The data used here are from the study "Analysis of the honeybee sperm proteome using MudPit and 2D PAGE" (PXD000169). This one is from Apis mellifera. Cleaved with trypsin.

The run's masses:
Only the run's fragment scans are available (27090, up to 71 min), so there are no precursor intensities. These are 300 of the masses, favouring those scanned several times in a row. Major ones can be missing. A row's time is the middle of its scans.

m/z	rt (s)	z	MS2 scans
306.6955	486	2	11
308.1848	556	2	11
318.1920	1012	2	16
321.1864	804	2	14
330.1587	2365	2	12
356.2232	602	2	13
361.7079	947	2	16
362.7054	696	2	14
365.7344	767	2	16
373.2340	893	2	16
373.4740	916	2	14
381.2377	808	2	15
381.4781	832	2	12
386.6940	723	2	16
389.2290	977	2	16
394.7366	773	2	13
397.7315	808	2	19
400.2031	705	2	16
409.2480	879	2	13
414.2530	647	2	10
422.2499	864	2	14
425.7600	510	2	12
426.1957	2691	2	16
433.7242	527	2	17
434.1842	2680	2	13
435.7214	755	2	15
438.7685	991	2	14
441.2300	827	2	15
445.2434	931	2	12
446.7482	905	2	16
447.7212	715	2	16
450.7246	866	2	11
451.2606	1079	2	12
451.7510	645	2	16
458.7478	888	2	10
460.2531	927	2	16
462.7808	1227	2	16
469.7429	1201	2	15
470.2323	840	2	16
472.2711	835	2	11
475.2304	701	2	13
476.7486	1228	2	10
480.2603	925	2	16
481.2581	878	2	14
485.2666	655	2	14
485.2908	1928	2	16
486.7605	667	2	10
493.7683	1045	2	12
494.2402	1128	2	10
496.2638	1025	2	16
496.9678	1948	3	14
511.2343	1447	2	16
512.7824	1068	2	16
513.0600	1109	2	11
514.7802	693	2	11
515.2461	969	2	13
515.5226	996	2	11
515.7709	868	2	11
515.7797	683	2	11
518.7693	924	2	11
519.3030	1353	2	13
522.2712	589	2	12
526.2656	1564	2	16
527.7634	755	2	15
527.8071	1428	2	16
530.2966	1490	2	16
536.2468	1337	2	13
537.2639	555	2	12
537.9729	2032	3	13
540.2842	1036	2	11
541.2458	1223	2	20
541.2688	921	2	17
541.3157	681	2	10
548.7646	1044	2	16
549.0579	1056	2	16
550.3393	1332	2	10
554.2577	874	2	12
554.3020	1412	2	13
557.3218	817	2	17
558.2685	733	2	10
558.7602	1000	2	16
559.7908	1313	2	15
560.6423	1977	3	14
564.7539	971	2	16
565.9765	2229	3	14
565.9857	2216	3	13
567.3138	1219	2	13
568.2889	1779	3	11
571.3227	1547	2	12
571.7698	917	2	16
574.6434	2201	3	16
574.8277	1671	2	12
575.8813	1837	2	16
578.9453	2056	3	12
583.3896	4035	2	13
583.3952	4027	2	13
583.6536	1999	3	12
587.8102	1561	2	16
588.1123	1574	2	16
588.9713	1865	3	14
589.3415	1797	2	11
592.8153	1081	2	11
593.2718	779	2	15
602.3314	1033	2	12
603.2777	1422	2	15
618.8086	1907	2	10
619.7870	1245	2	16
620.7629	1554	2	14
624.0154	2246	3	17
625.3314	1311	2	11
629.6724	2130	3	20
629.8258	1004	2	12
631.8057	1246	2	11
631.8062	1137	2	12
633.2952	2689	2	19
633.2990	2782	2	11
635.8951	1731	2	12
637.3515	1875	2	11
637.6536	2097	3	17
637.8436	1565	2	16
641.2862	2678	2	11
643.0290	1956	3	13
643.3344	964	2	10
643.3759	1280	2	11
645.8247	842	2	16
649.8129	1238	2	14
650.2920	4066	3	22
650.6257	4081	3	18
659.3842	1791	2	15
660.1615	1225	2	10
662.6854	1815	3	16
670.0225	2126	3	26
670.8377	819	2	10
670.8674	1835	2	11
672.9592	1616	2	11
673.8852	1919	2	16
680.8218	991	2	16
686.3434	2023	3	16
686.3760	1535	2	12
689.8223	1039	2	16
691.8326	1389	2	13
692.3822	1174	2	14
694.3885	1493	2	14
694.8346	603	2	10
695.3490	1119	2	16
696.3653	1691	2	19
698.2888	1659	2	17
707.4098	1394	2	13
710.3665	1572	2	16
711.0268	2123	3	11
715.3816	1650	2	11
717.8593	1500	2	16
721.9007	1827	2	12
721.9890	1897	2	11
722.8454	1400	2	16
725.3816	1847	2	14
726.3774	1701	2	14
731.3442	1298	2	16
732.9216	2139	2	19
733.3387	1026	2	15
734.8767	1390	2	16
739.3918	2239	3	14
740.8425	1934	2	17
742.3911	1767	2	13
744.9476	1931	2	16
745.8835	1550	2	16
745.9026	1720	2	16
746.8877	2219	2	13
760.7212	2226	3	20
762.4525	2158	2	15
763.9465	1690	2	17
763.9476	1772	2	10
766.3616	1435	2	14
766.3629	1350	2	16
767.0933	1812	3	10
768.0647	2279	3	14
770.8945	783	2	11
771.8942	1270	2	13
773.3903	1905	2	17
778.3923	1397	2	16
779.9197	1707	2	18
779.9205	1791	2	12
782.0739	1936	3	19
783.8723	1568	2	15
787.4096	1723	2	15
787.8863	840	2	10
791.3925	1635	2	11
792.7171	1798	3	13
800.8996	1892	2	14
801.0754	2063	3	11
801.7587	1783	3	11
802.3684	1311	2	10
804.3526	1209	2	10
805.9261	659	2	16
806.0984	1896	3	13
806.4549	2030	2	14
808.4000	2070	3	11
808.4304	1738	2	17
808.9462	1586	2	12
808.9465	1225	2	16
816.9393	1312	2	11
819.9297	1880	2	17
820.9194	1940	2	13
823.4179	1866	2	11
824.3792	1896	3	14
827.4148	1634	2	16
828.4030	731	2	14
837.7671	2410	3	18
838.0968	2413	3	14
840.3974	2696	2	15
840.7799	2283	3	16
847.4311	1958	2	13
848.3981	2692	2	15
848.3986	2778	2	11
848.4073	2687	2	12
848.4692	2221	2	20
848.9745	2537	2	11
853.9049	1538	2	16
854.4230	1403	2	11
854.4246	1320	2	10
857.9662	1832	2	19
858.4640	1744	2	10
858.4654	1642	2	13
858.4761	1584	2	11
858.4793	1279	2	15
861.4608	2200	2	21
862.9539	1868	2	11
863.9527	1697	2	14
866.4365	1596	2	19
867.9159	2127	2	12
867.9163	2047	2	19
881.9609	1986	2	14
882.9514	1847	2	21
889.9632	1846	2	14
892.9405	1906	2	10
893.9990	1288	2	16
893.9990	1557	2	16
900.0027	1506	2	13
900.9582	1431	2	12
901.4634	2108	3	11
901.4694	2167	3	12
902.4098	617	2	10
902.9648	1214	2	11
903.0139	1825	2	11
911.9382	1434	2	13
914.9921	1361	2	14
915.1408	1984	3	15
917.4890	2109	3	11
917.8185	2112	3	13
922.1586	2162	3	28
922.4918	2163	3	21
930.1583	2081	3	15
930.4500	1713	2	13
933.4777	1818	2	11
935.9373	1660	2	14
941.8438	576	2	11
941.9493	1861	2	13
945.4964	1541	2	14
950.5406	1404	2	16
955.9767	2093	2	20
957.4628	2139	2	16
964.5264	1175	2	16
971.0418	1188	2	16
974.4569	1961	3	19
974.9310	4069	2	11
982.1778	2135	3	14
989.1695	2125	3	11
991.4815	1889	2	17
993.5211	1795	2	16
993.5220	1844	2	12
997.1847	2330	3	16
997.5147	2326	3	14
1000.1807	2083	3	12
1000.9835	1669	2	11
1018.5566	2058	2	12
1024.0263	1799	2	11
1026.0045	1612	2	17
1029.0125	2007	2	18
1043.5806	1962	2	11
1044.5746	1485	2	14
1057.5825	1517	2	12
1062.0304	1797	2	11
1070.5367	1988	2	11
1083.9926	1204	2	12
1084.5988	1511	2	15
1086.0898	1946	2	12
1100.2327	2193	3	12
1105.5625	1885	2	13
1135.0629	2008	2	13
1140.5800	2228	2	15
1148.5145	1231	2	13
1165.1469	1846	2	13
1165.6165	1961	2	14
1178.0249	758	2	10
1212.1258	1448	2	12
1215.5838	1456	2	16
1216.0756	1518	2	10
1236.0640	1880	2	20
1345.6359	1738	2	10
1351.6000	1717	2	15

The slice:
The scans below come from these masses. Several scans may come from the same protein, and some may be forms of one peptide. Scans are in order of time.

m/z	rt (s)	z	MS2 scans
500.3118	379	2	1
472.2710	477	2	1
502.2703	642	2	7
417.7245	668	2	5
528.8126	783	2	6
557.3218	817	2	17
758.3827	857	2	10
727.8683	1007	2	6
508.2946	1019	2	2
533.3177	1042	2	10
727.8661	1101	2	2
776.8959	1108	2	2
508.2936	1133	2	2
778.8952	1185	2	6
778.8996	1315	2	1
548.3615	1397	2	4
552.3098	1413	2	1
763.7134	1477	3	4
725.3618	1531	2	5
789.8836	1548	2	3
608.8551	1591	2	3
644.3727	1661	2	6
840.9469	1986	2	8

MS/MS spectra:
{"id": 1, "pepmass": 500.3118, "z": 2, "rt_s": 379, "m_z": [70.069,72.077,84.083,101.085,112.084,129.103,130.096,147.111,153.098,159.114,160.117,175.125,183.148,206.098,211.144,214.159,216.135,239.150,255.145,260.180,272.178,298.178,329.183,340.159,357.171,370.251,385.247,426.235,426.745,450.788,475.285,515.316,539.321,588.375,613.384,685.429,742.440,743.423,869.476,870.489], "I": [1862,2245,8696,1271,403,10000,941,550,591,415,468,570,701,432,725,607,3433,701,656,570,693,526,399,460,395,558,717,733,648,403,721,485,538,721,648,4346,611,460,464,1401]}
Potential peptides:
#1 VSKPLSQLK [fairly confident, 90%]
Source protein: RNA-binding protein 25 (LOC100577453, A0A7M7MKU6)
Peak identities: {"imm K-NH3": 84.083, "y1-H2O": 129.103, "y1": 147.111, "a2": 159.114, "b3-NH3": 298.178, "y3-H2O": 370.251, "y8(2+)": 450.788, "y4": 475.285, "y5": 588.375, "y6": 685.429}

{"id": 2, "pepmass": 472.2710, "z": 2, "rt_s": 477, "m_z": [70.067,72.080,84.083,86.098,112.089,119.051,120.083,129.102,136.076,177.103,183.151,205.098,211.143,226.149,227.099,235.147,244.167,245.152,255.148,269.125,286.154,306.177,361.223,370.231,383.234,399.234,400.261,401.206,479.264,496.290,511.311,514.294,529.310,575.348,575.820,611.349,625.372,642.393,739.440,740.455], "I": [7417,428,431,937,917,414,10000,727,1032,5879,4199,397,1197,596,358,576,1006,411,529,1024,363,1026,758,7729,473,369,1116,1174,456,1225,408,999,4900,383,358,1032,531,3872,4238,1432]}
Potential peptides:
#1 GFPIERPK [confident, 99%]
Source protein: Citrate synthase (410059, A0A7M7R5Z7)
Peak identities: {"imm P": 70.067, "imm K-NH3": 84.083, "imm L/I": 86.098, "imm R-NH3": 112.089, "imm F": 120.083, "y1-H2O": 129.102, "a2": 177.103, "int(PI-CO)": 183.151, "b2": 205.098, "int(PI)": 211.143, "y2": 244.167, "int(ER)": 286.154, "y6-H2O(2+)": 361.223, "y6(2+)": 370.231, "y3-NH3": 383.234, "b7(2+)": 399.234, "y3": 400.261, "int(PIER)": 496.290, "y4-H2O": 511.311, "y4": 529.310, "y5-NH3": 625.372, "y5": 642.393, "y6": 739.440, "y6 M+1": 740.455}

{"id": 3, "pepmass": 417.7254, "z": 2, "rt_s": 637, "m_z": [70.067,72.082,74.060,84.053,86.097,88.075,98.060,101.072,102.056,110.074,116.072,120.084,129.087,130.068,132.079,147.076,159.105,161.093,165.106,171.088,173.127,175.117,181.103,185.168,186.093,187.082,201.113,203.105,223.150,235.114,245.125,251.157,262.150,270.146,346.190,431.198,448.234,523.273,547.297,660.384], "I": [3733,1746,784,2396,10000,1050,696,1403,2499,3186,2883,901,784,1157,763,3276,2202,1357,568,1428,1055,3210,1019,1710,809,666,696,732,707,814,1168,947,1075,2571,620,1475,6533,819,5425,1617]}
Potential peptides:
#1 SSLVWSR [confident, 99%]
Source protein: Citrate synthase (410059, A0A7M7R5Z7)
Peak identities: {"imm V": 72.082, "imm L/I": 86.097, "a2": 147.076, "y1": 175.117, "y2-NH3": 245.125, "y2": 262.150, "b3-H2O": 270.146, "y3-NH3": 431.198, "y3": 448.234, "y4": 547.297, "y5": 660.384}

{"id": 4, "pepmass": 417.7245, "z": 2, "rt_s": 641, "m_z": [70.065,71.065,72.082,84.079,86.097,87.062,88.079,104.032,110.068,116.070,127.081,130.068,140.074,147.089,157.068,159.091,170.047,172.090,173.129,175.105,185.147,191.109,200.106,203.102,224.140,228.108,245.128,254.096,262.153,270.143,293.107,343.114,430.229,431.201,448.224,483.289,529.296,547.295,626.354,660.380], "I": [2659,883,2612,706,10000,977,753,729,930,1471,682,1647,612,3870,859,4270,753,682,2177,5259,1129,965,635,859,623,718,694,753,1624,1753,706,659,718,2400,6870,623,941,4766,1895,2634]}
Same precursor as scan 3 and at about the same time. The peaks in common include scan 3's y2, y3, y4 and y5.
Potential peptides:
#1 SSLVWSR [confident, 99%]
Source protein: Citrate synthase (410059, A0A7M7R5Z7)
Peak identities: {"imm V": 72.082, "imm L/I": 86.097, "imm W": 159.091, "y2-NH3": 245.128, "y2": 262.153, "b3-H2O": 270.143, "y3-H2O": 430.229, "y3-NH3": 431.201, "y3": 448.224, "y4-H2O": 529.296, "y4": 547.295, "y5": 660.380}

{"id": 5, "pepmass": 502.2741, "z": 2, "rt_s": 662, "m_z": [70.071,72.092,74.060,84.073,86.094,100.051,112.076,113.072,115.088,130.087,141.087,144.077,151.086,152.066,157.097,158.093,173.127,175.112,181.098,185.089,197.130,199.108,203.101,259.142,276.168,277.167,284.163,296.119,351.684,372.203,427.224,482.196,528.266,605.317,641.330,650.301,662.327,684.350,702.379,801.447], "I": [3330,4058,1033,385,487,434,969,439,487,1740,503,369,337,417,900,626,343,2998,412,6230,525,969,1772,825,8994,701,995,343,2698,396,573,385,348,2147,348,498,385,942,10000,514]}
Potential peptides:
#1 TTVPTLDTR [confident, 99%]
Source protein: 33 kDa inner dynein arm light chain, axonemal (551085, A0A7M7R977)
Peak identities: {"a1": 74.060, "imm L/I": 86.094, "y1-NH3": 158.093, "y1": 175.112, "int(PT-H2O)": 181.098, "b2-H2O": 185.089, "int(VP)": 197.130, "int(PT)": 199.108, "b2": 203.101, "y2-NH3": 259.142, "y2": 276.168, "y2 M+1": 277.167, "b3-H2O": 284.163, "y6(2+)": 351.684, "int(PTLDT)": 528.266, "y5": 605.317, "y6-H2O": 684.350, "y6": 702.379, "y7": 801.447}

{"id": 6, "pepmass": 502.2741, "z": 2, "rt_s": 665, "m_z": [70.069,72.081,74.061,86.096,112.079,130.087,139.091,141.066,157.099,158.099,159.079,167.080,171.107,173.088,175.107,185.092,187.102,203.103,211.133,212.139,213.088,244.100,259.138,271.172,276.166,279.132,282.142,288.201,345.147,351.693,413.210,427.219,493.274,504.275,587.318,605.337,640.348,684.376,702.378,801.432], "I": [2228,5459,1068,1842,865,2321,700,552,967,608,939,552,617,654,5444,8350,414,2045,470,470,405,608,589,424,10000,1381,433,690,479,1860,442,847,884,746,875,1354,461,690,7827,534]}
The same precursor as scan 5 and at about the same time. Shared peaks include that scan's b2, y2, y6 and y6(2+).
Potential peptides:
#1 TTVPTLDTR [confident, 99%]
Source protein: 33 kDa inner dynein arm light chain, axonemal (551085, A0A7M7R977)
Peak identities: {"imm V": 72.081, "a1": 74.061, "imm L/I": 86.096, "a2": 175.107, "b2-H2O": 185.092, "b2": 203.103, "y2-NH3": 259.138, "y2": 276.166, "y6(2+)": 351.693, "int(PTLD)": 427.219, "parent-H2O(2+)": 493.274, "y4": 504.275, "y5-H2O": 587.318, "y6-H2O": 684.376, "y6": 702.378}

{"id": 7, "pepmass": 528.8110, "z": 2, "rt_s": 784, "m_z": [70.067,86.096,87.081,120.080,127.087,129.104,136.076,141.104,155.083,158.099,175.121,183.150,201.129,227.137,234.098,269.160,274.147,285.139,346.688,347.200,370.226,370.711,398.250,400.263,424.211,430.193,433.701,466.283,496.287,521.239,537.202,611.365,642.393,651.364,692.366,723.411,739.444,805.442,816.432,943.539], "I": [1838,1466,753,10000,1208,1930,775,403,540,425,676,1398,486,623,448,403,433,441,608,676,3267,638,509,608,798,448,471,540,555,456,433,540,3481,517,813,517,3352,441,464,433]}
Relative to scan 2, this peptide measures about 113.08 Da heavier. The peaks in common include scan 2's y3, y5, y6 and y6(2+).
Potential peptides:
#1 LGFPIERPK [confident, 99%]
Source protein: Citrate synthase (410059, A0A7M7R5Z7)
Peak identities: {"imm P": 70.067, "imm L/I": 86.096, "imm F": 120.080, "y1-H2O": 129.104, "y2-NH3": 227.137, "y6(2+)": 370.226, "y3": 400.263, "int(PIER)": 496.287, "y5": 642.393, "y6": 739.444, "y8": 943.539}

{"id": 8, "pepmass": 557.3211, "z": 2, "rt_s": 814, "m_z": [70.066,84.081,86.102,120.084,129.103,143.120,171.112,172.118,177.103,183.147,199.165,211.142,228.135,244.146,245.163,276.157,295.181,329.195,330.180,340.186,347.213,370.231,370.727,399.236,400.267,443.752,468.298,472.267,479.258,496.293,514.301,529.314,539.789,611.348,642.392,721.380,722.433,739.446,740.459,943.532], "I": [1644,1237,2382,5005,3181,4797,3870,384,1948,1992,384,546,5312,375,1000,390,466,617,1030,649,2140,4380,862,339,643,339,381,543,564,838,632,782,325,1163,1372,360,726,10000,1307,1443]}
Compared with scan 7, the neutral mass is about 57.02 Da heavier. Recurring here: scan 7's y3, y5, y6, y6(2+) and y8.
Potential peptides:
#1 GLGFPIERPK [confident, 99%]
Source protein: Citrate synthase (410059, A0A7M7R5Z7)
Peak identities: {"imm P": 70.066, "imm K-NH3": 84.081, "imm F": 120.084, "y1-H2O": 129.103, "a2": 143.120, "b2": 171.112, "b2 M+1": 172.118, "int(PI-CO)": 183.147, "int(PI)": 211.142, "b3": 228.135, "int(PIE)": 340.186, "y6(2+)": 370.231, "y6(2+) M+1": 370.727, "int(IER)": 399.236, "y3": 400.267, "y7(2+)": 443.752, "b5": 472.267, "int(PIER)": 496.293, "y4": 529.314, "y5": 642.392, "y6-NH3": 722.433, "y6": 739.446, "y6 M+1": 740.459, "y8": 943.532}

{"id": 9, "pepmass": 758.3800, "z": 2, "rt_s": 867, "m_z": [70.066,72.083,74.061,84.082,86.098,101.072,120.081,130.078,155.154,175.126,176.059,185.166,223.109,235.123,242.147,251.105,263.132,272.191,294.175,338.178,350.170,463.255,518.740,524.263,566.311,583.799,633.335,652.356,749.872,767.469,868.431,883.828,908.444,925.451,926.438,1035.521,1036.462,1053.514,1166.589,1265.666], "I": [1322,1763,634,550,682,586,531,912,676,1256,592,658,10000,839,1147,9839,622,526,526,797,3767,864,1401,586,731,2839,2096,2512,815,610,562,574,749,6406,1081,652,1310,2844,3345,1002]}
Potential peptides:
#1 SYVLQGTDKWYR [confident, 99%]
Source protein: Uncharacterized protein LOC100576387 (LOC100576387, A0A7M7MPH9)
Peak identities: {"imm V": 72.083, "imm T": 74.061, "imm K-NH3": 84.082, "imm L/I": 86.098, "imm Q": 101.072, "a2": 223.109, "int(LQ)": 242.147, "b2": 251.105, "y2": 338.178, "b3": 350.170, "b4": 463.255, "y8-NH3(2+)": 518.740, "y3": 524.263, "y9(2+)": 583.799, "y10(2+)": 633.335, "y4": 652.356, "parent-NH3(2+)": 749.872, "y6": 868.431, "y7": 925.451, "y8": 1053.514, "y9": 1166.589, "y10": 1265.666}

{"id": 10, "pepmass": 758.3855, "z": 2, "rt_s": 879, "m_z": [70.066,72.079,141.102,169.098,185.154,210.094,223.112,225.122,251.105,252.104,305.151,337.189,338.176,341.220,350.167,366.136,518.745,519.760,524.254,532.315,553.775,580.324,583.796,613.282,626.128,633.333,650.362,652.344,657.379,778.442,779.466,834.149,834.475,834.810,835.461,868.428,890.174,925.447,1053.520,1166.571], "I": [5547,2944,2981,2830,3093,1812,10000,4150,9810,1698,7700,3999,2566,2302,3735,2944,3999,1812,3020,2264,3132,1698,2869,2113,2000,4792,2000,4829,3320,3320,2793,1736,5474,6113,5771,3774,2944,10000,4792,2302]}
The same precursor as scan 9 and at about the same time. Shared peaks include scan 9's y3, y4, y6, y7, y8, y9, y9(2+) and y10(2+).
Potential peptides:
#1 SYVLQGTDKWYR [confident, 99%]
Source protein: Uncharacterized protein LOC100576387 (LOC100576387, A0A7M7MPH9)
Peak identities: {"imm V": 72.079, "a2": 223.112, "b2": 251.105, "b2 M+1": 252.104, "y2": 338.176, "int(VLQ)": 341.220, "b3": 350.167, "y8-NH3(2+)": 518.745, "y3": 524.254, "y9(2+)": 583.796, "y10(2+)": 633.333, "y4": 652.344, "y6": 868.428, "y7": 925.447, "y8": 1053.520, "y9": 1166.571}

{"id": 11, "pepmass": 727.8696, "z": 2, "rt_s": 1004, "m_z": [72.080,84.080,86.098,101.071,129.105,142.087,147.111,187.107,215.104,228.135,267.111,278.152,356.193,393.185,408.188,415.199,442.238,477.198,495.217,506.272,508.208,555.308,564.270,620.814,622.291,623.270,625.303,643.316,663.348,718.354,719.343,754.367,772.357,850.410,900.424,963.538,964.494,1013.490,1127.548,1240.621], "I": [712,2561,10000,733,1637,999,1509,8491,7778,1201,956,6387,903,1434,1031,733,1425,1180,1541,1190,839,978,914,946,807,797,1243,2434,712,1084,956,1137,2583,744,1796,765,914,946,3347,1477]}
Potential peptides:
#1 DVINLQEHLDMK [confident, 99%]
Source protein: 33 kDa inner dynein arm light chain, axonemal (551085, A0A7M7R977)
Peak identities: {"imm V": 72.080, "imm K-NH3": 84.080, "imm L/I": 86.098, "imm Q": 101.071, "y1": 147.111, "a2": 187.107, "b2": 215.104, "int(IN)": 228.135, "int(EH)": 267.111, "y2": 278.152, "int(NLQ)": 356.193, "y3": 393.185, "b4": 442.238, "int(EHLD)": 495.217, "y4": 506.272, "b5": 555.308, "y9(2+)": 564.270, "y10(2+)": 620.814, "y5-H2O": 625.303, "y5": 643.316, "parent-NH3(2+)": 719.343, "y6-H2O": 754.367, "y6": 772.357, "y7": 900.424, "y8": 1013.490, "y9": 1127.548, "y10": 1240.621}

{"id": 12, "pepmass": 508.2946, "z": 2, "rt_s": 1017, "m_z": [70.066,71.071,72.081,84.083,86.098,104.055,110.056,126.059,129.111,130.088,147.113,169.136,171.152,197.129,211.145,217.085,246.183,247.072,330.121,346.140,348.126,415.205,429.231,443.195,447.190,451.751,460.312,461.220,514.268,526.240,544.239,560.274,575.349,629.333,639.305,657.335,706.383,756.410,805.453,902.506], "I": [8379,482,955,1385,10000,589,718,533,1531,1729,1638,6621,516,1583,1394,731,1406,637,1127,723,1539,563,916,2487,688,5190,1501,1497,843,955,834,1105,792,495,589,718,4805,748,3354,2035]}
Potential peptides:
#1 IPVMDTLVK [confident, 99%]
Source protein: 33 kDa inner dynein arm light chain, axonemal (551085, A0A7M7R977)
Peak identities: {"imm P": 70.066, "imm P M+1": 71.071, "imm V": 72.081, "imm K-NH3": 84.083, "imm L/I": 86.098, "imm M": 104.055, "y1-NH3": 130.088, "y1": 147.113, "int(PV-CO)": 169.136, "int(PV)": 197.129, "b2": 211.145, "int(DT)": 217.085, "y2": 246.183, "int(MD)": 247.072, "int(VMD)": 346.140, "int(MDT)": 348.126, "int(DTLV)": 429.231, "int(PVMD)": 443.195, "int(VMDT)": 447.190, "y8(2+)": 451.751, "y4": 460.312, "int(PVMDT)": 544.239, "y5": 575.349, "a6": 629.333, "b6": 657.335, "y6": 706.383, "y7": 805.453, "y8": 902.506}

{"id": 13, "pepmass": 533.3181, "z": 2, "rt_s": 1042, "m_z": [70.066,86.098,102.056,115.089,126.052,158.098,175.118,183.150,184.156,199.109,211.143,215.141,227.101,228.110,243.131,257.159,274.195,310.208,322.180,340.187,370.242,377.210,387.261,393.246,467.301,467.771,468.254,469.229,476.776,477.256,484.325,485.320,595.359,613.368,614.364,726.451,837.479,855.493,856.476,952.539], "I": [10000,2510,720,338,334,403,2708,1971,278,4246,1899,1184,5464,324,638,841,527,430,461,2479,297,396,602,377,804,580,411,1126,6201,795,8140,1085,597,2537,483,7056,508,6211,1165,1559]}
Potential peptides:
#1 LPELEPIVR [confident, 99%]
Source protein: RNA-binding protein 25 (LOC100577453, A0A7M7MKU6)
Peak identities: {"imm P": 70.066, "imm L/I": 86.098, "imm E": 102.056, "y1": 175.118, "a2": 183.150, "a2 M+1": 184.156, "int(PE-CO)": 199.109, "b2": 211.143, "int(EL-CO)": 215.141, "int(PE)": 227.101, "int(EL)": 243.131, "y2-NH3": 257.159, "int(PIV)": 310.208, "b3-H2O": 322.180, "b3": 340.187, "y3-NH3": 370.242, "y4-NH3": 467.301, "y8-H2O(2+)": 467.771, "int(PELE)": 469.229, "y8(2+)": 476.776, "y4": 484.325, "y4 M+1": 485.320, "y5-H2O": 595.359, "y5": 613.368, "y5 M+1": 614.364, "y6": 726.451, "y7-H2O": 837.479, "y7": 855.493, "y8": 952.539}

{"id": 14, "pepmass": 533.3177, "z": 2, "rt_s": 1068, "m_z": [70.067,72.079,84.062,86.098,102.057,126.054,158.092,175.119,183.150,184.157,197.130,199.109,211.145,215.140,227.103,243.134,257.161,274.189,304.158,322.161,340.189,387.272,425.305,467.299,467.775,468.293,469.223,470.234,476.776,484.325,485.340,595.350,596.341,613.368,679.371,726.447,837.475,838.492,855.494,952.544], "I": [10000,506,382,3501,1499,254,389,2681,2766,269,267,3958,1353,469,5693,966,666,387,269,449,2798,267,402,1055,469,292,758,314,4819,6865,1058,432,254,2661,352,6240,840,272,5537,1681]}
The same precursor as scan 13 and at about the same time. Recurring here: scan 13's b3, y1, y4, y5, y6, y7, y8 and y8(2+).
Potential peptides:
#1 LPELEPIVR [confident, 99%]
Source protein: RNA-binding protein 25 (LOC100577453, A0A7M7MKU6)
Peak identities: {"imm P": 70.067, "imm V": 72.079, "imm L/I": 86.098, "imm E": 102.057, "y1-NH3": 158.092, "y1": 175.119, "a2": 183.150, "int(PE-CO)": 199.109, "b2": 211.145, "int(EL-CO)": 215.140, "int(PE)": 227.103, "int(EL)": 243.134, "y2-NH3": 257.161, "y2": 274.189, "b3": 340.189, "y3": 387.272, "y4-NH3": 467.299, "y8-H2O(2+)": 467.775, "int(PELE)": 469.223, "int(PELE) M+1": 470.234, "y8(2+)": 476.776, "y4": 484.325, "y5-H2O": 595.350, "y5-NH3": 596.341, "y5": 613.368, "b6": 679.371, "y6": 726.447, "y7-H2O": 837.475, "y7-H2O M+1": 838.492, "y7": 855.494, "y8": 952.544}

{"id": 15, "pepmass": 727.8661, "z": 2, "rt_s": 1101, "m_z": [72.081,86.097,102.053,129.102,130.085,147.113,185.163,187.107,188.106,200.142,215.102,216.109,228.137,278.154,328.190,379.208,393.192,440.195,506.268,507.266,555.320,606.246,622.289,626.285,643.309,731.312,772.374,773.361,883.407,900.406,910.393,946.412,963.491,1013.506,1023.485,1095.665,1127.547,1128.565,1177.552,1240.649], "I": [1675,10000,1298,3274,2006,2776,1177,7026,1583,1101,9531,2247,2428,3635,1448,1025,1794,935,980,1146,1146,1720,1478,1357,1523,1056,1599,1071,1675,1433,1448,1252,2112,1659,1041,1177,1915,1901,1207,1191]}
The same precursor as scan 11, but 2 min later. The peaks in common include that scan's y2, y3, y4, y5, y6, y7, y8 and y9.
Potential peptides:
#1 DVINLQEHLDMK [confident, 99%]
Source protein: 33 kDa inner dynein arm light chain, axonemal (551085, A0A7M7R977)
Peak identities: {"imm V": 72.081, "imm L/I": 86.097, "imm E": 102.053, "y1-H2O": 129.102, "y1-NH3": 130.085, "y1": 147.113, "a2": 187.107, "int(IN-CO)": 200.142, "b2": 215.102, "b2 M+1": 216.109, "int(IN)": 228.137, "y2": 278.154, "b3": 328.190, "y3": 393.192, "y4": 506.268, "y8(2+)": 507.266, "b5": 555.320, "y5-NH3": 626.285, "y5": 643.309, "y6": 772.374, "y7-NH3": 883.407, "y7": 900.406, "y8": 1013.506, "y9": 1127.547, "y9 M+1": 1128.565, "b10": 1177.552, "y10": 1240.649}

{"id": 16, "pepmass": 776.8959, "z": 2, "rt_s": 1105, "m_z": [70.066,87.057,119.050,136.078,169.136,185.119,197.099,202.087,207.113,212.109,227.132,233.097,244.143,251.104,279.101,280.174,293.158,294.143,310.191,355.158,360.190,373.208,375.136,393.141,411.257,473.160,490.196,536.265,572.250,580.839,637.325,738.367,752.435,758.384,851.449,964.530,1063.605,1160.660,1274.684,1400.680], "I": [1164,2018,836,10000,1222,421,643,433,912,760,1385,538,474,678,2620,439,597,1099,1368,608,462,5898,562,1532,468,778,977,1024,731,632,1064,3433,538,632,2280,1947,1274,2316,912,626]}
Potential peptides:
#1 YDNPVLLTTYPEK [confident, 99%]
Source protein: 33 kDa inner dynein arm light chain, axonemal (551085, A0A7M7R977)
Peak identities: {"imm P": 70.066, "imm N": 87.057, "imm Y": 136.078, "a2": 251.104, "b2": 279.101, "y3": 373.208, "b3-H2O": 375.136, "b3": 393.141, "b4-NH3": 473.160, "b4": 490.196, "y4": 536.265, "b5-NH3": 572.250, "y10(2+)": 580.839, "y5": 637.325, "y6": 738.367, "y7": 851.449, "y8": 964.530, "y9": 1063.605, "y10": 1160.660, "y11": 1274.684}

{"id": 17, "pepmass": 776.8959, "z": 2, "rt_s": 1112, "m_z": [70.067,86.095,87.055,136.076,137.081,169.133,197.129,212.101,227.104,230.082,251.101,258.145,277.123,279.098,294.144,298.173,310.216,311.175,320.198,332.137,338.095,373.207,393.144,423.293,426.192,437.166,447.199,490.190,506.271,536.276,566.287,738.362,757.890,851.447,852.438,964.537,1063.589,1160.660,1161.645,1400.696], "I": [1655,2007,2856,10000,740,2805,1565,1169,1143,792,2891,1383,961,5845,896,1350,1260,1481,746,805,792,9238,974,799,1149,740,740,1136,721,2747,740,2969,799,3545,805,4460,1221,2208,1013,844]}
Same precursor as scan 16 and at about the same time. Recurring here: that scan's b4, y3, y4, y6, y7, y8, y9 and y10.
Potential peptides:
#1 YDNPVLLTTYPEK [confident, 99%]
Source protein: 33 kDa inner dynein arm light chain, axonemal (551085, A0A7M7R977)
Peak identities: {"imm P": 70.067, "imm L/I": 86.095, "imm N": 87.055, "imm Y": 136.076, "imm Y M+1": 137.081, "int(PV-CO)": 169.133, "int(PV)": 197.129, "int(NP)": 212.101, "int(PE)": 227.104, "a2": 251.101, "y2-H2O": 258.145, "b2": 279.098, "int(PVL)": 310.216, "int(NPV)": 311.175, "y3": 373.207, "b3": 393.144, "int(PVLL)": 423.293, "int(DNPV)": 426.192, "b4": 490.190, "y4": 536.276, "y6": 738.362, "y7": 851.447, "y7 M+1": 852.438, "y8": 964.537, "y9": 1063.589, "y10": 1160.660, "y10 M+1": 1161.645}

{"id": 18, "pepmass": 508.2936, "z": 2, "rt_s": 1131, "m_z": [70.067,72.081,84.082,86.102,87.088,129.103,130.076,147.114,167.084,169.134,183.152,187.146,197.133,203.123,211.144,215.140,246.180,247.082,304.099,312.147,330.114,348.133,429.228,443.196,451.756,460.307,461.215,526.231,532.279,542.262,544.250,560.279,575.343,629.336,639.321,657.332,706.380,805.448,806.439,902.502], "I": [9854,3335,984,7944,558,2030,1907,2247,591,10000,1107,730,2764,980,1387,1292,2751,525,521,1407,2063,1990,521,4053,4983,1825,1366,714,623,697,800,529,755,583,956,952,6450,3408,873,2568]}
Same precursor as scan 12, but 2 min later. The peaks in common include that scan's y1, y2, y4, y5, y6, y7, y8 and y8(2+).
Potential peptides:
#1 IPVMDTLVK [confident, 99%]
Source protein: 33 kDa inner dynein arm light chain, axonemal (551085, A0A7M7R977)
Peak identities: {"imm P": 70.067, "imm V": 72.081, "imm K-NH3": 84.082, "y1-H2O": 129.103, "y1": 147.114, "a2": 183.152, "int(TL-CO)": 187.146, "b2": 211.144, "int(TL)": 215.140, "y2": 246.180, "int(DTLV)": 429.228, "int(PVMD)": 443.196, "y8(2+)": 451.756, "y4": 460.307, "int(PVMDT)": 544.250, "y5": 575.343, "a6": 629.336, "b6-H2O": 639.321, "b6": 657.332, "y6": 706.380, "y7": 805.448, "y7 M+1": 806.439, "y8": 902.502}

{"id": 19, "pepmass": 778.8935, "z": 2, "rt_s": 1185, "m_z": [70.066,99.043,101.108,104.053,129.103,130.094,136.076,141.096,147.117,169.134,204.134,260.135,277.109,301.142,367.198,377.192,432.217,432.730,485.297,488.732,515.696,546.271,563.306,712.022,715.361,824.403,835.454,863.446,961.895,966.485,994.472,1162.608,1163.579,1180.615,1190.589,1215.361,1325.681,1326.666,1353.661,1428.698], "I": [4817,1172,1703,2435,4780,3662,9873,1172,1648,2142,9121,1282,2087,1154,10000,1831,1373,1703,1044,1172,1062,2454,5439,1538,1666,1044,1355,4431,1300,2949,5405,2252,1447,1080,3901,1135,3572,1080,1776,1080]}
Potential peptides:
#1 YGRPIFEMPVYGK [confident, 99%]
Source protein: RNA-binding protein 25 (LOC100577453, A0A7M7MKU6)
Peak identities: {"imm P": 70.066, "imm K": 101.108, "imm M": 104.053, "y1-H2O": 129.103, "imm Y": 136.076, "y1": 147.117, "y2": 204.134, "y3": 367.198, "b3": 377.192, "b7(2+)": 432.217, "b8-H2O(2+)": 488.732, "b9(2+)": 546.271, "y5": 563.306, "a7": 835.454, "b7": 863.446, "a8": 966.485, "b8": 994.472, "y10-H2O": 1162.608, "y10-NH3": 1163.579, "y10": 1180.615, "b10": 1190.589, "a11": 1325.681, "a11 M+1": 1326.666, "b11": 1353.661}

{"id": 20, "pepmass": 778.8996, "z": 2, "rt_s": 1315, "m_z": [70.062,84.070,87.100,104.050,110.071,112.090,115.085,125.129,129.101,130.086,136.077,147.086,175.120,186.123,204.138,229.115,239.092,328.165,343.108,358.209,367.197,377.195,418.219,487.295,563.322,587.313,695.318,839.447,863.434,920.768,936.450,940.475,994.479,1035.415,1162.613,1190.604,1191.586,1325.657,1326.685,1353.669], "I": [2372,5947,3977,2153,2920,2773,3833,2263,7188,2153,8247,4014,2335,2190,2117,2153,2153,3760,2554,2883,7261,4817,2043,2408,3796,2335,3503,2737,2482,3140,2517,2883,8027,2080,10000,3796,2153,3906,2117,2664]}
Same precursor as scan 19, but 2 min later. The peaks in common include that scan's b3, b7, b8, b10, b11, y2 and y3.
Potential peptides:
#1 YGRPIFEMPVYGK [confident, 99%]
Source protein: RNA-binding protein 25 (LOC100577453, A0A7M7MKU6)
Peak identities: {"imm P": 70.062, "imm M": 104.050, "imm R-NH3": 112.090, "y1-H2O": 129.101, "y1-NH3": 130.086, "imm Y": 136.077, "y2-H2O": 186.123, "y2": 204.138, "int(MPV)": 328.165, "int(PIF)": 358.209, "y3": 367.197, "b3": 377.195, "y5": 563.322, "b7": 863.434, "b8": 994.479, "y10-H2O": 1162.613, "b10": 1190.604, "a11": 1325.657, "b11": 1353.669}

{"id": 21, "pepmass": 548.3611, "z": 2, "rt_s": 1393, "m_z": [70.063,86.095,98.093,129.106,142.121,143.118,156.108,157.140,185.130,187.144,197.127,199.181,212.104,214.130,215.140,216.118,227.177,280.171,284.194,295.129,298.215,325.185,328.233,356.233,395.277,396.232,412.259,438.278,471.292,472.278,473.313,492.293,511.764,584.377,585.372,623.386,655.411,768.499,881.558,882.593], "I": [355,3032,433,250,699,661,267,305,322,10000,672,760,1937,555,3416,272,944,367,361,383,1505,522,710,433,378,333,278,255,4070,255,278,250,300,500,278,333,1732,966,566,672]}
Potential peptides:
#1 TILLALPNIK [confident, 99%]
Source protein: RNA-binding protein 25 (LOC100577453, A0A7M7MKU6)
Peak identities: {"imm P": 70.063, "imm L/I": 86.095, "y1-H2O": 129.106, "int(LA)": 185.130, "a2": 187.144, "b2-H2O": 197.127, "int(IL-CO)": 199.181, "int(PN)": 212.104, "b2": 215.140, "int(IL)": 227.177, "int(LLA)": 298.215, "int(LPN)": 325.185, "y3-H2O": 356.233, "int(LPNI)": 438.278, "y4": 471.292, "y5": 584.377, "y5 M+1": 585.372, "y6": 655.411, "y7": 768.499}

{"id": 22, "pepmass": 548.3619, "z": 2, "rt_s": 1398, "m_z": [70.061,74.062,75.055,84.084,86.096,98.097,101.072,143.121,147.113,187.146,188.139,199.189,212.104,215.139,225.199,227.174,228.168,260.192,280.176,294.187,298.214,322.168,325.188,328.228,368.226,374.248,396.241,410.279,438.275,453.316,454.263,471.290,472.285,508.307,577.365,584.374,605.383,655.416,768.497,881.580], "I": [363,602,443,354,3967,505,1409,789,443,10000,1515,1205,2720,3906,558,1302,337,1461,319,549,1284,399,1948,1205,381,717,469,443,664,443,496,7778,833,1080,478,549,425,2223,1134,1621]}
The same precursor as scan 21 and at about the same time. The peaks in common include scan 21's b2, y4, y5, y6 and y7.
Potential peptides:
#1 TILLALPNIK [confident, 99%]
Source protein: RNA-binding protein 25 (LOC100577453, A0A7M7MKU6)
Peak identities: {"a1": 74.062, "imm K-NH3": 84.084, "imm L/I": 86.096, "y1": 147.113, "a2": 187.146, "int(PN)": 212.104, "b2": 215.139, "int(IL)": 227.174, "y2": 260.192, "int(LLA)": 298.214, "int(LPN)": 325.188, "b3": 328.228, "y3": 374.248, "int(LPNI)": 438.275, "y4-NH3": 454.263, "y4": 471.290, "y5": 584.374, "y6": 655.416, "y7": 768.497, "y8": 881.580}

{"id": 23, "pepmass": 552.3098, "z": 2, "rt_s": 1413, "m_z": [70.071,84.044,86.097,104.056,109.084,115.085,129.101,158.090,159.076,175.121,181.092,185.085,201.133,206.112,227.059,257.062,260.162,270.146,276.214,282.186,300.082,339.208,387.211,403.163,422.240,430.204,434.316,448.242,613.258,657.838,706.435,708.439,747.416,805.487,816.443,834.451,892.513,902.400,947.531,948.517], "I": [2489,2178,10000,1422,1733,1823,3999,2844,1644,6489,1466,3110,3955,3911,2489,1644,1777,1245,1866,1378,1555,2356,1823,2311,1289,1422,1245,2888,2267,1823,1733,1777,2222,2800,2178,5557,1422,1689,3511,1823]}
Potential peptides:
#1 GVLSSLVWSR [confident, 99%]
Source protein: Citrate synthase (410059, A0A7M7R5Z7)
Peak identities: {"imm L/I": 86.097, "a2": 129.101, "y1-NH3": 158.090, "y1": 175.121, "b4-H2O": 339.208, "y3": 448.242, "y6": 747.416, "y7-H2O": 816.443, "y7": 834.451, "y8": 947.531}

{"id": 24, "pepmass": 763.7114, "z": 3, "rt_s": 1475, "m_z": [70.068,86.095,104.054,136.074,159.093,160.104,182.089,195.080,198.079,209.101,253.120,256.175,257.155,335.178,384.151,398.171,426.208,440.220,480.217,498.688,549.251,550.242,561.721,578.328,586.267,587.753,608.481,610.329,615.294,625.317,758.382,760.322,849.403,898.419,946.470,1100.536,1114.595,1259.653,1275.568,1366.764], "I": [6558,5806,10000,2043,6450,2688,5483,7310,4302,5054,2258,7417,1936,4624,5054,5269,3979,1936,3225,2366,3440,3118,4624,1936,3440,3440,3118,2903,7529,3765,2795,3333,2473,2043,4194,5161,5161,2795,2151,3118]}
Potential peptides:
#1 NPWPNVDAHSGVLLQYYGMK [tentative, 60%]
Source protein: Citrate synthase (410059, A0A7M7R5Z7), if the peptide is right
Peak identities: {"imm P": 70.068, "imm L/I": 86.095, "imm M": 104.054, "imm Y": 136.074, "imm W": 159.093, "b2-NH3": 195.080, "y3": 335.178, "int(YYG)": 384.151, "b3": 398.171, "y17(2+)": 946.470, "y9": 1114.595}

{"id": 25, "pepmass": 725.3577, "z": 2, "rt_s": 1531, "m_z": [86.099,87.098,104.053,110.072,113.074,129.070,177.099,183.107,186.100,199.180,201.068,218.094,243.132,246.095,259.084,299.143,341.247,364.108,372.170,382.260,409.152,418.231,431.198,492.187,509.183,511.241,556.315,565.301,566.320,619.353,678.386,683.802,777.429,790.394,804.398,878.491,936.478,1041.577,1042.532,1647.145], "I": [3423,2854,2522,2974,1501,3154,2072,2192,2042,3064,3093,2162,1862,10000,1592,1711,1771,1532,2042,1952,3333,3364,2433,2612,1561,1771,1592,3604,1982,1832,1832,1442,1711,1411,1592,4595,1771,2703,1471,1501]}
Potential peptides:
#1 MNYYTVLFGVSR [confident, 99%]
Source protein: Citrate synthase (410059, A0A7M7R5Z7)
Peak identities: {"imm M": 104.053, "a2": 218.094, "b2": 246.095, "b3": 409.152, "y4": 418.231, "y5": 565.301, "y6": 678.386, "y7": 777.429, "y8": 878.491, "y9": 1041.577}

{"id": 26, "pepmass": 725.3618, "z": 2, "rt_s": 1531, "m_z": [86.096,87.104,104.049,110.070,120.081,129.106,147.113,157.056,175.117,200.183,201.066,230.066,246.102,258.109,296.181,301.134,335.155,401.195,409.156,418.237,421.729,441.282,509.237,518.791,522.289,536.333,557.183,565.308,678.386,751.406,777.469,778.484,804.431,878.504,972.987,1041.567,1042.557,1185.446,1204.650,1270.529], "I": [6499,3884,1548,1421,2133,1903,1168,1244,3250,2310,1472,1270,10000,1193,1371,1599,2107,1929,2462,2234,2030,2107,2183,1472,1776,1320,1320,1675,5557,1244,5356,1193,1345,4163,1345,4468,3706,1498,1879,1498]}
Same precursor as scan 25 and at about the same time. Recurring here: that scan's b3, y4, y5, y6, y8 and y9.
Potential peptides:
#1 MNYYTVLFGVSR [confident, 99%]
Source protein: Citrate synthase (410059, A0A7M7R5Z7)
Peak identities: {"imm L/I": 86.096, "a1": 104.049, "imm F": 120.081, "y1": 175.117, "b3": 409.156, "y4": 418.237, "y5": 565.308, "y6": 678.386, "y7": 777.469, "y7 M+1": 778.484, "y8": 878.504, "y9": 1041.567, "y9 M+1": 1042.557, "y10": 1204.650}

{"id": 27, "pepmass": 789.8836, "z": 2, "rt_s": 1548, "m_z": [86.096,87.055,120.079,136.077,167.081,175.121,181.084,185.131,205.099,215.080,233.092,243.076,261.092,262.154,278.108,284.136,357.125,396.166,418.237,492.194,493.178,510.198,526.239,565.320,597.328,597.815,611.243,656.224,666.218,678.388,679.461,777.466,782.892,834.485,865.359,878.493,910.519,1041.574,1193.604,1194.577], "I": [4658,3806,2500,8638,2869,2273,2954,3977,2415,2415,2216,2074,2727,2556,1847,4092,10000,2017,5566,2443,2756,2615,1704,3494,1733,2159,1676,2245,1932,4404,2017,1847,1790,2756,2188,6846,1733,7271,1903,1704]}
Compared with scan 26, this peptide measures about 129.04 Da heavier. The peaks in common include scan 26's y1, y4, y5, y6, y7, y8 and y9.
Potential peptides:
#1 EMNYYTVLFGVSR [confident, 99%]
Source protein: Citrate synthase (410059, A0A7M7R5Z7)
Peak identities: {"imm L/I": 86.096, "imm N": 87.055, "imm F": 120.079, "imm Y": 136.077, "y1": 175.121, "int(FG)": 205.099, "a2": 233.092, "b2-H2O": 243.076, "b2": 261.092, "y2": 262.154, "b3-H2O": 357.125, "y4": 418.237, "y5": 565.320, "y6": 678.388, "y7": 777.466, "y8": 878.493, "y9": 1041.574}

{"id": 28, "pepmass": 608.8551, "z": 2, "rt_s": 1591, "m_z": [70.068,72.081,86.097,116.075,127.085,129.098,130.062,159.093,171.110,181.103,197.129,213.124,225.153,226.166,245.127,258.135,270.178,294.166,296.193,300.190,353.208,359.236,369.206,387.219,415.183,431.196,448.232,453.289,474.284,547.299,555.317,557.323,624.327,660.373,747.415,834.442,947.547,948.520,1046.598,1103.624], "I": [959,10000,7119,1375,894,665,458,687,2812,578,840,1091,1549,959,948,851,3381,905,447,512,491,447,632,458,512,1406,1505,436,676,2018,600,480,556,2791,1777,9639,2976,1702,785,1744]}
Relative to scan 23, the neutral mass is about 113.09 Da heavier. Recurring here: scan 23's y3, y6, y7 and y8.
Potential peptides:
#1 LGVLSSLVWSR [confident, 99%]
Source protein: Citrate synthase (410059, A0A7M7R5Z7)
Peak identities: {"imm V": 72.081, "imm L/I": 86.097, "imm W": 159.093, "b2": 171.110, "y2-NH3": 245.127, "b3": 270.178, "int(VLS)": 300.190, "int(VLSS)": 387.219, "y3-NH3": 431.196, "y3": 448.232, "y8(2+)": 474.284, "y4": 547.299, "b6": 557.323, "y5": 660.373, "y6": 747.415, "y7": 834.442, "y8": 947.547, "y9": 1046.598, "y10": 1103.624}

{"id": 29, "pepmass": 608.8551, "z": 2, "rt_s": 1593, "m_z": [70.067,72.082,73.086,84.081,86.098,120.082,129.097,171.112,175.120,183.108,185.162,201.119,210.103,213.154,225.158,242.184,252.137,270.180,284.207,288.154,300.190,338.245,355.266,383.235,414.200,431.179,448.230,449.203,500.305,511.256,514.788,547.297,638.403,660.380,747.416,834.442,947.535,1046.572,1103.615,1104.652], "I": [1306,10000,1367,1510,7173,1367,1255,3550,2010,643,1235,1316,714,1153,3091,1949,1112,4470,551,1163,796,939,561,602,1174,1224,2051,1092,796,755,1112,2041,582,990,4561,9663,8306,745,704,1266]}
Same precursor as scan 28 and at about the same time. The peaks in common include scan 28's b3, y3, y4, y5, y6, y7, y8 and y10.
Potential peptides:
#1 LGVLSSLVWSR [confident, 99%]
Source protein: Citrate synthase (410059, A0A7M7R5Z7)
Peak identities: {"imm V": 72.082, "imm V M+1": 73.086, "imm L/I": 86.098, "b2": 171.112, "y1": 175.120, "int(LS-H2O)": 183.108, "int(LS)": 201.119, "a3": 242.184, "b3": 270.180, "int(LSS)": 288.154, "int(VLS)": 300.190, "y3": 448.230, "y9-H2O(2+)": 514.788, "y4": 547.297, "y5": 660.380, "y6": 747.416, "y7": 834.442, "y8": 947.535, "y10": 1103.615}

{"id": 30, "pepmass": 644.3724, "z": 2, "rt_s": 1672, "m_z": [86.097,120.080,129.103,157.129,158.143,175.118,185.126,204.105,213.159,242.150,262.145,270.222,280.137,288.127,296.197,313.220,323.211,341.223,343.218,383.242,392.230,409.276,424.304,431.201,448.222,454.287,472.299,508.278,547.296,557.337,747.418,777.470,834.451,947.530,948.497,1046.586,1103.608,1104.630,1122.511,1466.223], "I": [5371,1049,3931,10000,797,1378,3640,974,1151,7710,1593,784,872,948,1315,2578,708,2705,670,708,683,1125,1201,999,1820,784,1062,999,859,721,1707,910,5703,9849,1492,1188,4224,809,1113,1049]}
Against scan 28, this peptide measures about 71.03 Da heavier. Recurring here: that scan's y3, y4, y6, y7, y8, y9 and y10. Shifted by that mass: scan 28's b2 to 242.150 (b3 here).
Potential peptides:
#1 ALGVLSSLVWSR [confident, 99%]
Source protein: Citrate synthase (410059, A0A7M7R5Z7)
Peak identities: {"imm L/I": 86.097, "a2": 157.129, "y1": 175.118, "b2": 185.126, "int(VL)": 213.159, "b3": 242.150, "y2": 262.145, "a4": 313.220, "b4-H2O": 323.211, "b4": 341.223, "y3-NH3": 431.201, "y3": 448.222, "b5": 454.287, "y4": 547.296, "y6": 747.418, "y7": 834.451, "y8": 947.530, "y9": 1046.586, "y10": 1103.608}

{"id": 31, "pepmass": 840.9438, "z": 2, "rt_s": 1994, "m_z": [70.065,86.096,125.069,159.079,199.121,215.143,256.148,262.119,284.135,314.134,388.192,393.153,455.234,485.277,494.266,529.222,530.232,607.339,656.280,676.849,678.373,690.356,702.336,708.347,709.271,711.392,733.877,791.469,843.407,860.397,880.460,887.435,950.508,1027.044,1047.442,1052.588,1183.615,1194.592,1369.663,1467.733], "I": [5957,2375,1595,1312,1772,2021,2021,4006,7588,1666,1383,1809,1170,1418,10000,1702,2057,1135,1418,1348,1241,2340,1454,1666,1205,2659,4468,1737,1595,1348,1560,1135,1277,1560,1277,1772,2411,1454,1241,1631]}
Potential peptides:
#1 ITPWMNFLALPSYK [confident, 99%]
Source protein: RNA-binding protein 25 (LOC100577453, A0A7M7MKU6)
Peak identities: {"imm P": 70.065, "imm L/I": 86.096, "b2": 215.143, "int(PW-CO)": 256.148, "int(NF)": 262.119, "int(PW)": 284.135, "int(MNF)": 393.153, "y4": 494.266, "int(PWMN)": 529.222, "y5": 607.339, "y11-NH3(2+)": 676.849, "y6": 678.373, "y12(2+)": 733.877, "y7": 791.469, "y9": 1052.588, "y10": 1183.615, "y11": 1369.663}

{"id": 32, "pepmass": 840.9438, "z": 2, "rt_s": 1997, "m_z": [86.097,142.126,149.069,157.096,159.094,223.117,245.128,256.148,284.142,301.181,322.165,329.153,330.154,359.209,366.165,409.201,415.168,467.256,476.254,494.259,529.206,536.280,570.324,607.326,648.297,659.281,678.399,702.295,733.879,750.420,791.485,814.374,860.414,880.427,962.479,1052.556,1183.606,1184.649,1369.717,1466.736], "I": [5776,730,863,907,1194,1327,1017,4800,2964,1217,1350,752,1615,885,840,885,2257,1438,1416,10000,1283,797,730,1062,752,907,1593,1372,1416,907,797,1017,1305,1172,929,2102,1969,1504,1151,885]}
Same precursor as scan 31 and at about the same time. Shared peaks include that scan's y4, y5, y7, y10 and y12(2+).
Potential peptides:
#1 ITPWMNFLALPSYK [confident, 99%]
Source protein: RNA-binding protein 25 (LOC100577453, A0A7M7MKU6)
Peak identities: {"imm L/I": 86.097, "imm W": 159.094, "int(PW-CO)": 256.148, "int(PW)": 284.142, "y4-H2O": 476.254, "y4": 494.259, "y5": 607.326, "y6": 678.399, "y12(2+)": 733.879, "y7": 791.485, "y9": 1052.556, "y10": 1183.606, "y11": 1369.717, "y12": 1466.736}

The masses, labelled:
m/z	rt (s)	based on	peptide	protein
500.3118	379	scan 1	VSKPLSQLK	RNA-binding protein 25 (A0A7M7MKU6)
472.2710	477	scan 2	GFPIERPK	Citrate synthase (A0A7M7R5Z7)
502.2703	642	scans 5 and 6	TTVPTLDTR	33 kDa inner dynein arm light chain, axonemal (A0A7M7R977)
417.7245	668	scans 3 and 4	SSLVWSR	Citrate synthase (A0A7M7R5Z7)
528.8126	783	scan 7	LGFPIERPK	Citrate synthase (A0A7M7R5Z7)
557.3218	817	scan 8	GLGFPIERPK	Citrate synthase (A0A7M7R5Z7)
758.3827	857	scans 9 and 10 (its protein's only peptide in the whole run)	SYVLQGTDKWYR	Uncharacterized protein LOC100576387 (A0A7M7MPH9) (rests on one peptide)
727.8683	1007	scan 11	DVINLQEHLDMK	33 kDa inner dynein arm light chain, axonemal (A0A7M7R977)
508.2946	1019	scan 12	IPVMDTLVK	33 kDa inner dynein arm light chain, axonemal (A0A7M7R977)
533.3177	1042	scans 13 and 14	LPELEPIVR	RNA-binding protein 25 (A0A7M7MKU6)
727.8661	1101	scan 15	DVINLQEHLDMK	33 kDa inner dynein arm light chain, axonemal (A0A7M7R977)
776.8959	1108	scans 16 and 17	YDNPVLLTTYPEK	33 kDa inner dynein arm light chain, axonemal (A0A7M7R977)
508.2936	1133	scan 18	IPVMDTLVK	33 kDa inner dynein arm light chain, axonemal (A0A7M7R977)
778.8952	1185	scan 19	YGRPIFEMPVYGK	RNA-binding protein 25 (A0A7M7MKU6)
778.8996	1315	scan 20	YGRPIFEMPVYGK	RNA-binding protein 25 (A0A7M7MKU6)
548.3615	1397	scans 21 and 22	TILLALPNIK	RNA-binding protein 25 (A0A7M7MKU6)
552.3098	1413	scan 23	GVLSSLVWSR	Citrate synthase (A0A7M7R5Z7)
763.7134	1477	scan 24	NPWPNVDAHSGVLLQYYGMK (uncertain)	Citrate synthase (A0A7M7R5Z7), if the peptide is right
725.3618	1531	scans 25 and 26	MNYYTVLFGVSR	Citrate synthase (A0A7M7R5Z7)
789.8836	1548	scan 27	EMNYYTVLFGVSR	Citrate synthase (A0A7M7R5Z7)
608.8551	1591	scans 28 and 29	LGVLSSLVWSR	Citrate synthase (A0A7M7R5Z7)
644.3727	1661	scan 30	ALGVLSSLVWSR	Citrate synthase (A0A7M7R5Z7)
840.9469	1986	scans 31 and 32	ITPWMNFLALPSYK	RNA-binding protein 25 (A0A7M7MKU6)

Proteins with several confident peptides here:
- Scans 1, 13, 14, 19, 20, 21, 22, 31 and 32: 5 peptides of RNA-binding protein 25 (LOC100577453, A0A7M7MKU6). These scans cover residues 71-88, 126-135, 238-251 and 490-502 of its 639 residues.
- Scans 2, 3, 4, 7, 8, 23, 25, 26, 27, 28, 29 and 30: 9 peptides of Citrate synthase (410059, A0A7M7R5Z7). These scans cover residues 415-449 of its 462 residues. Scan 24 may belong here too.
- Scans 5, 6, 11, 12, 15, 16, 17 and 18: 4 peptides of 33 kDa inner dynein arm light chain, axonemal (551085, A0A7M7R977). These scans cover residues 10-31, 48-56 and 92-103 of its 252 residues.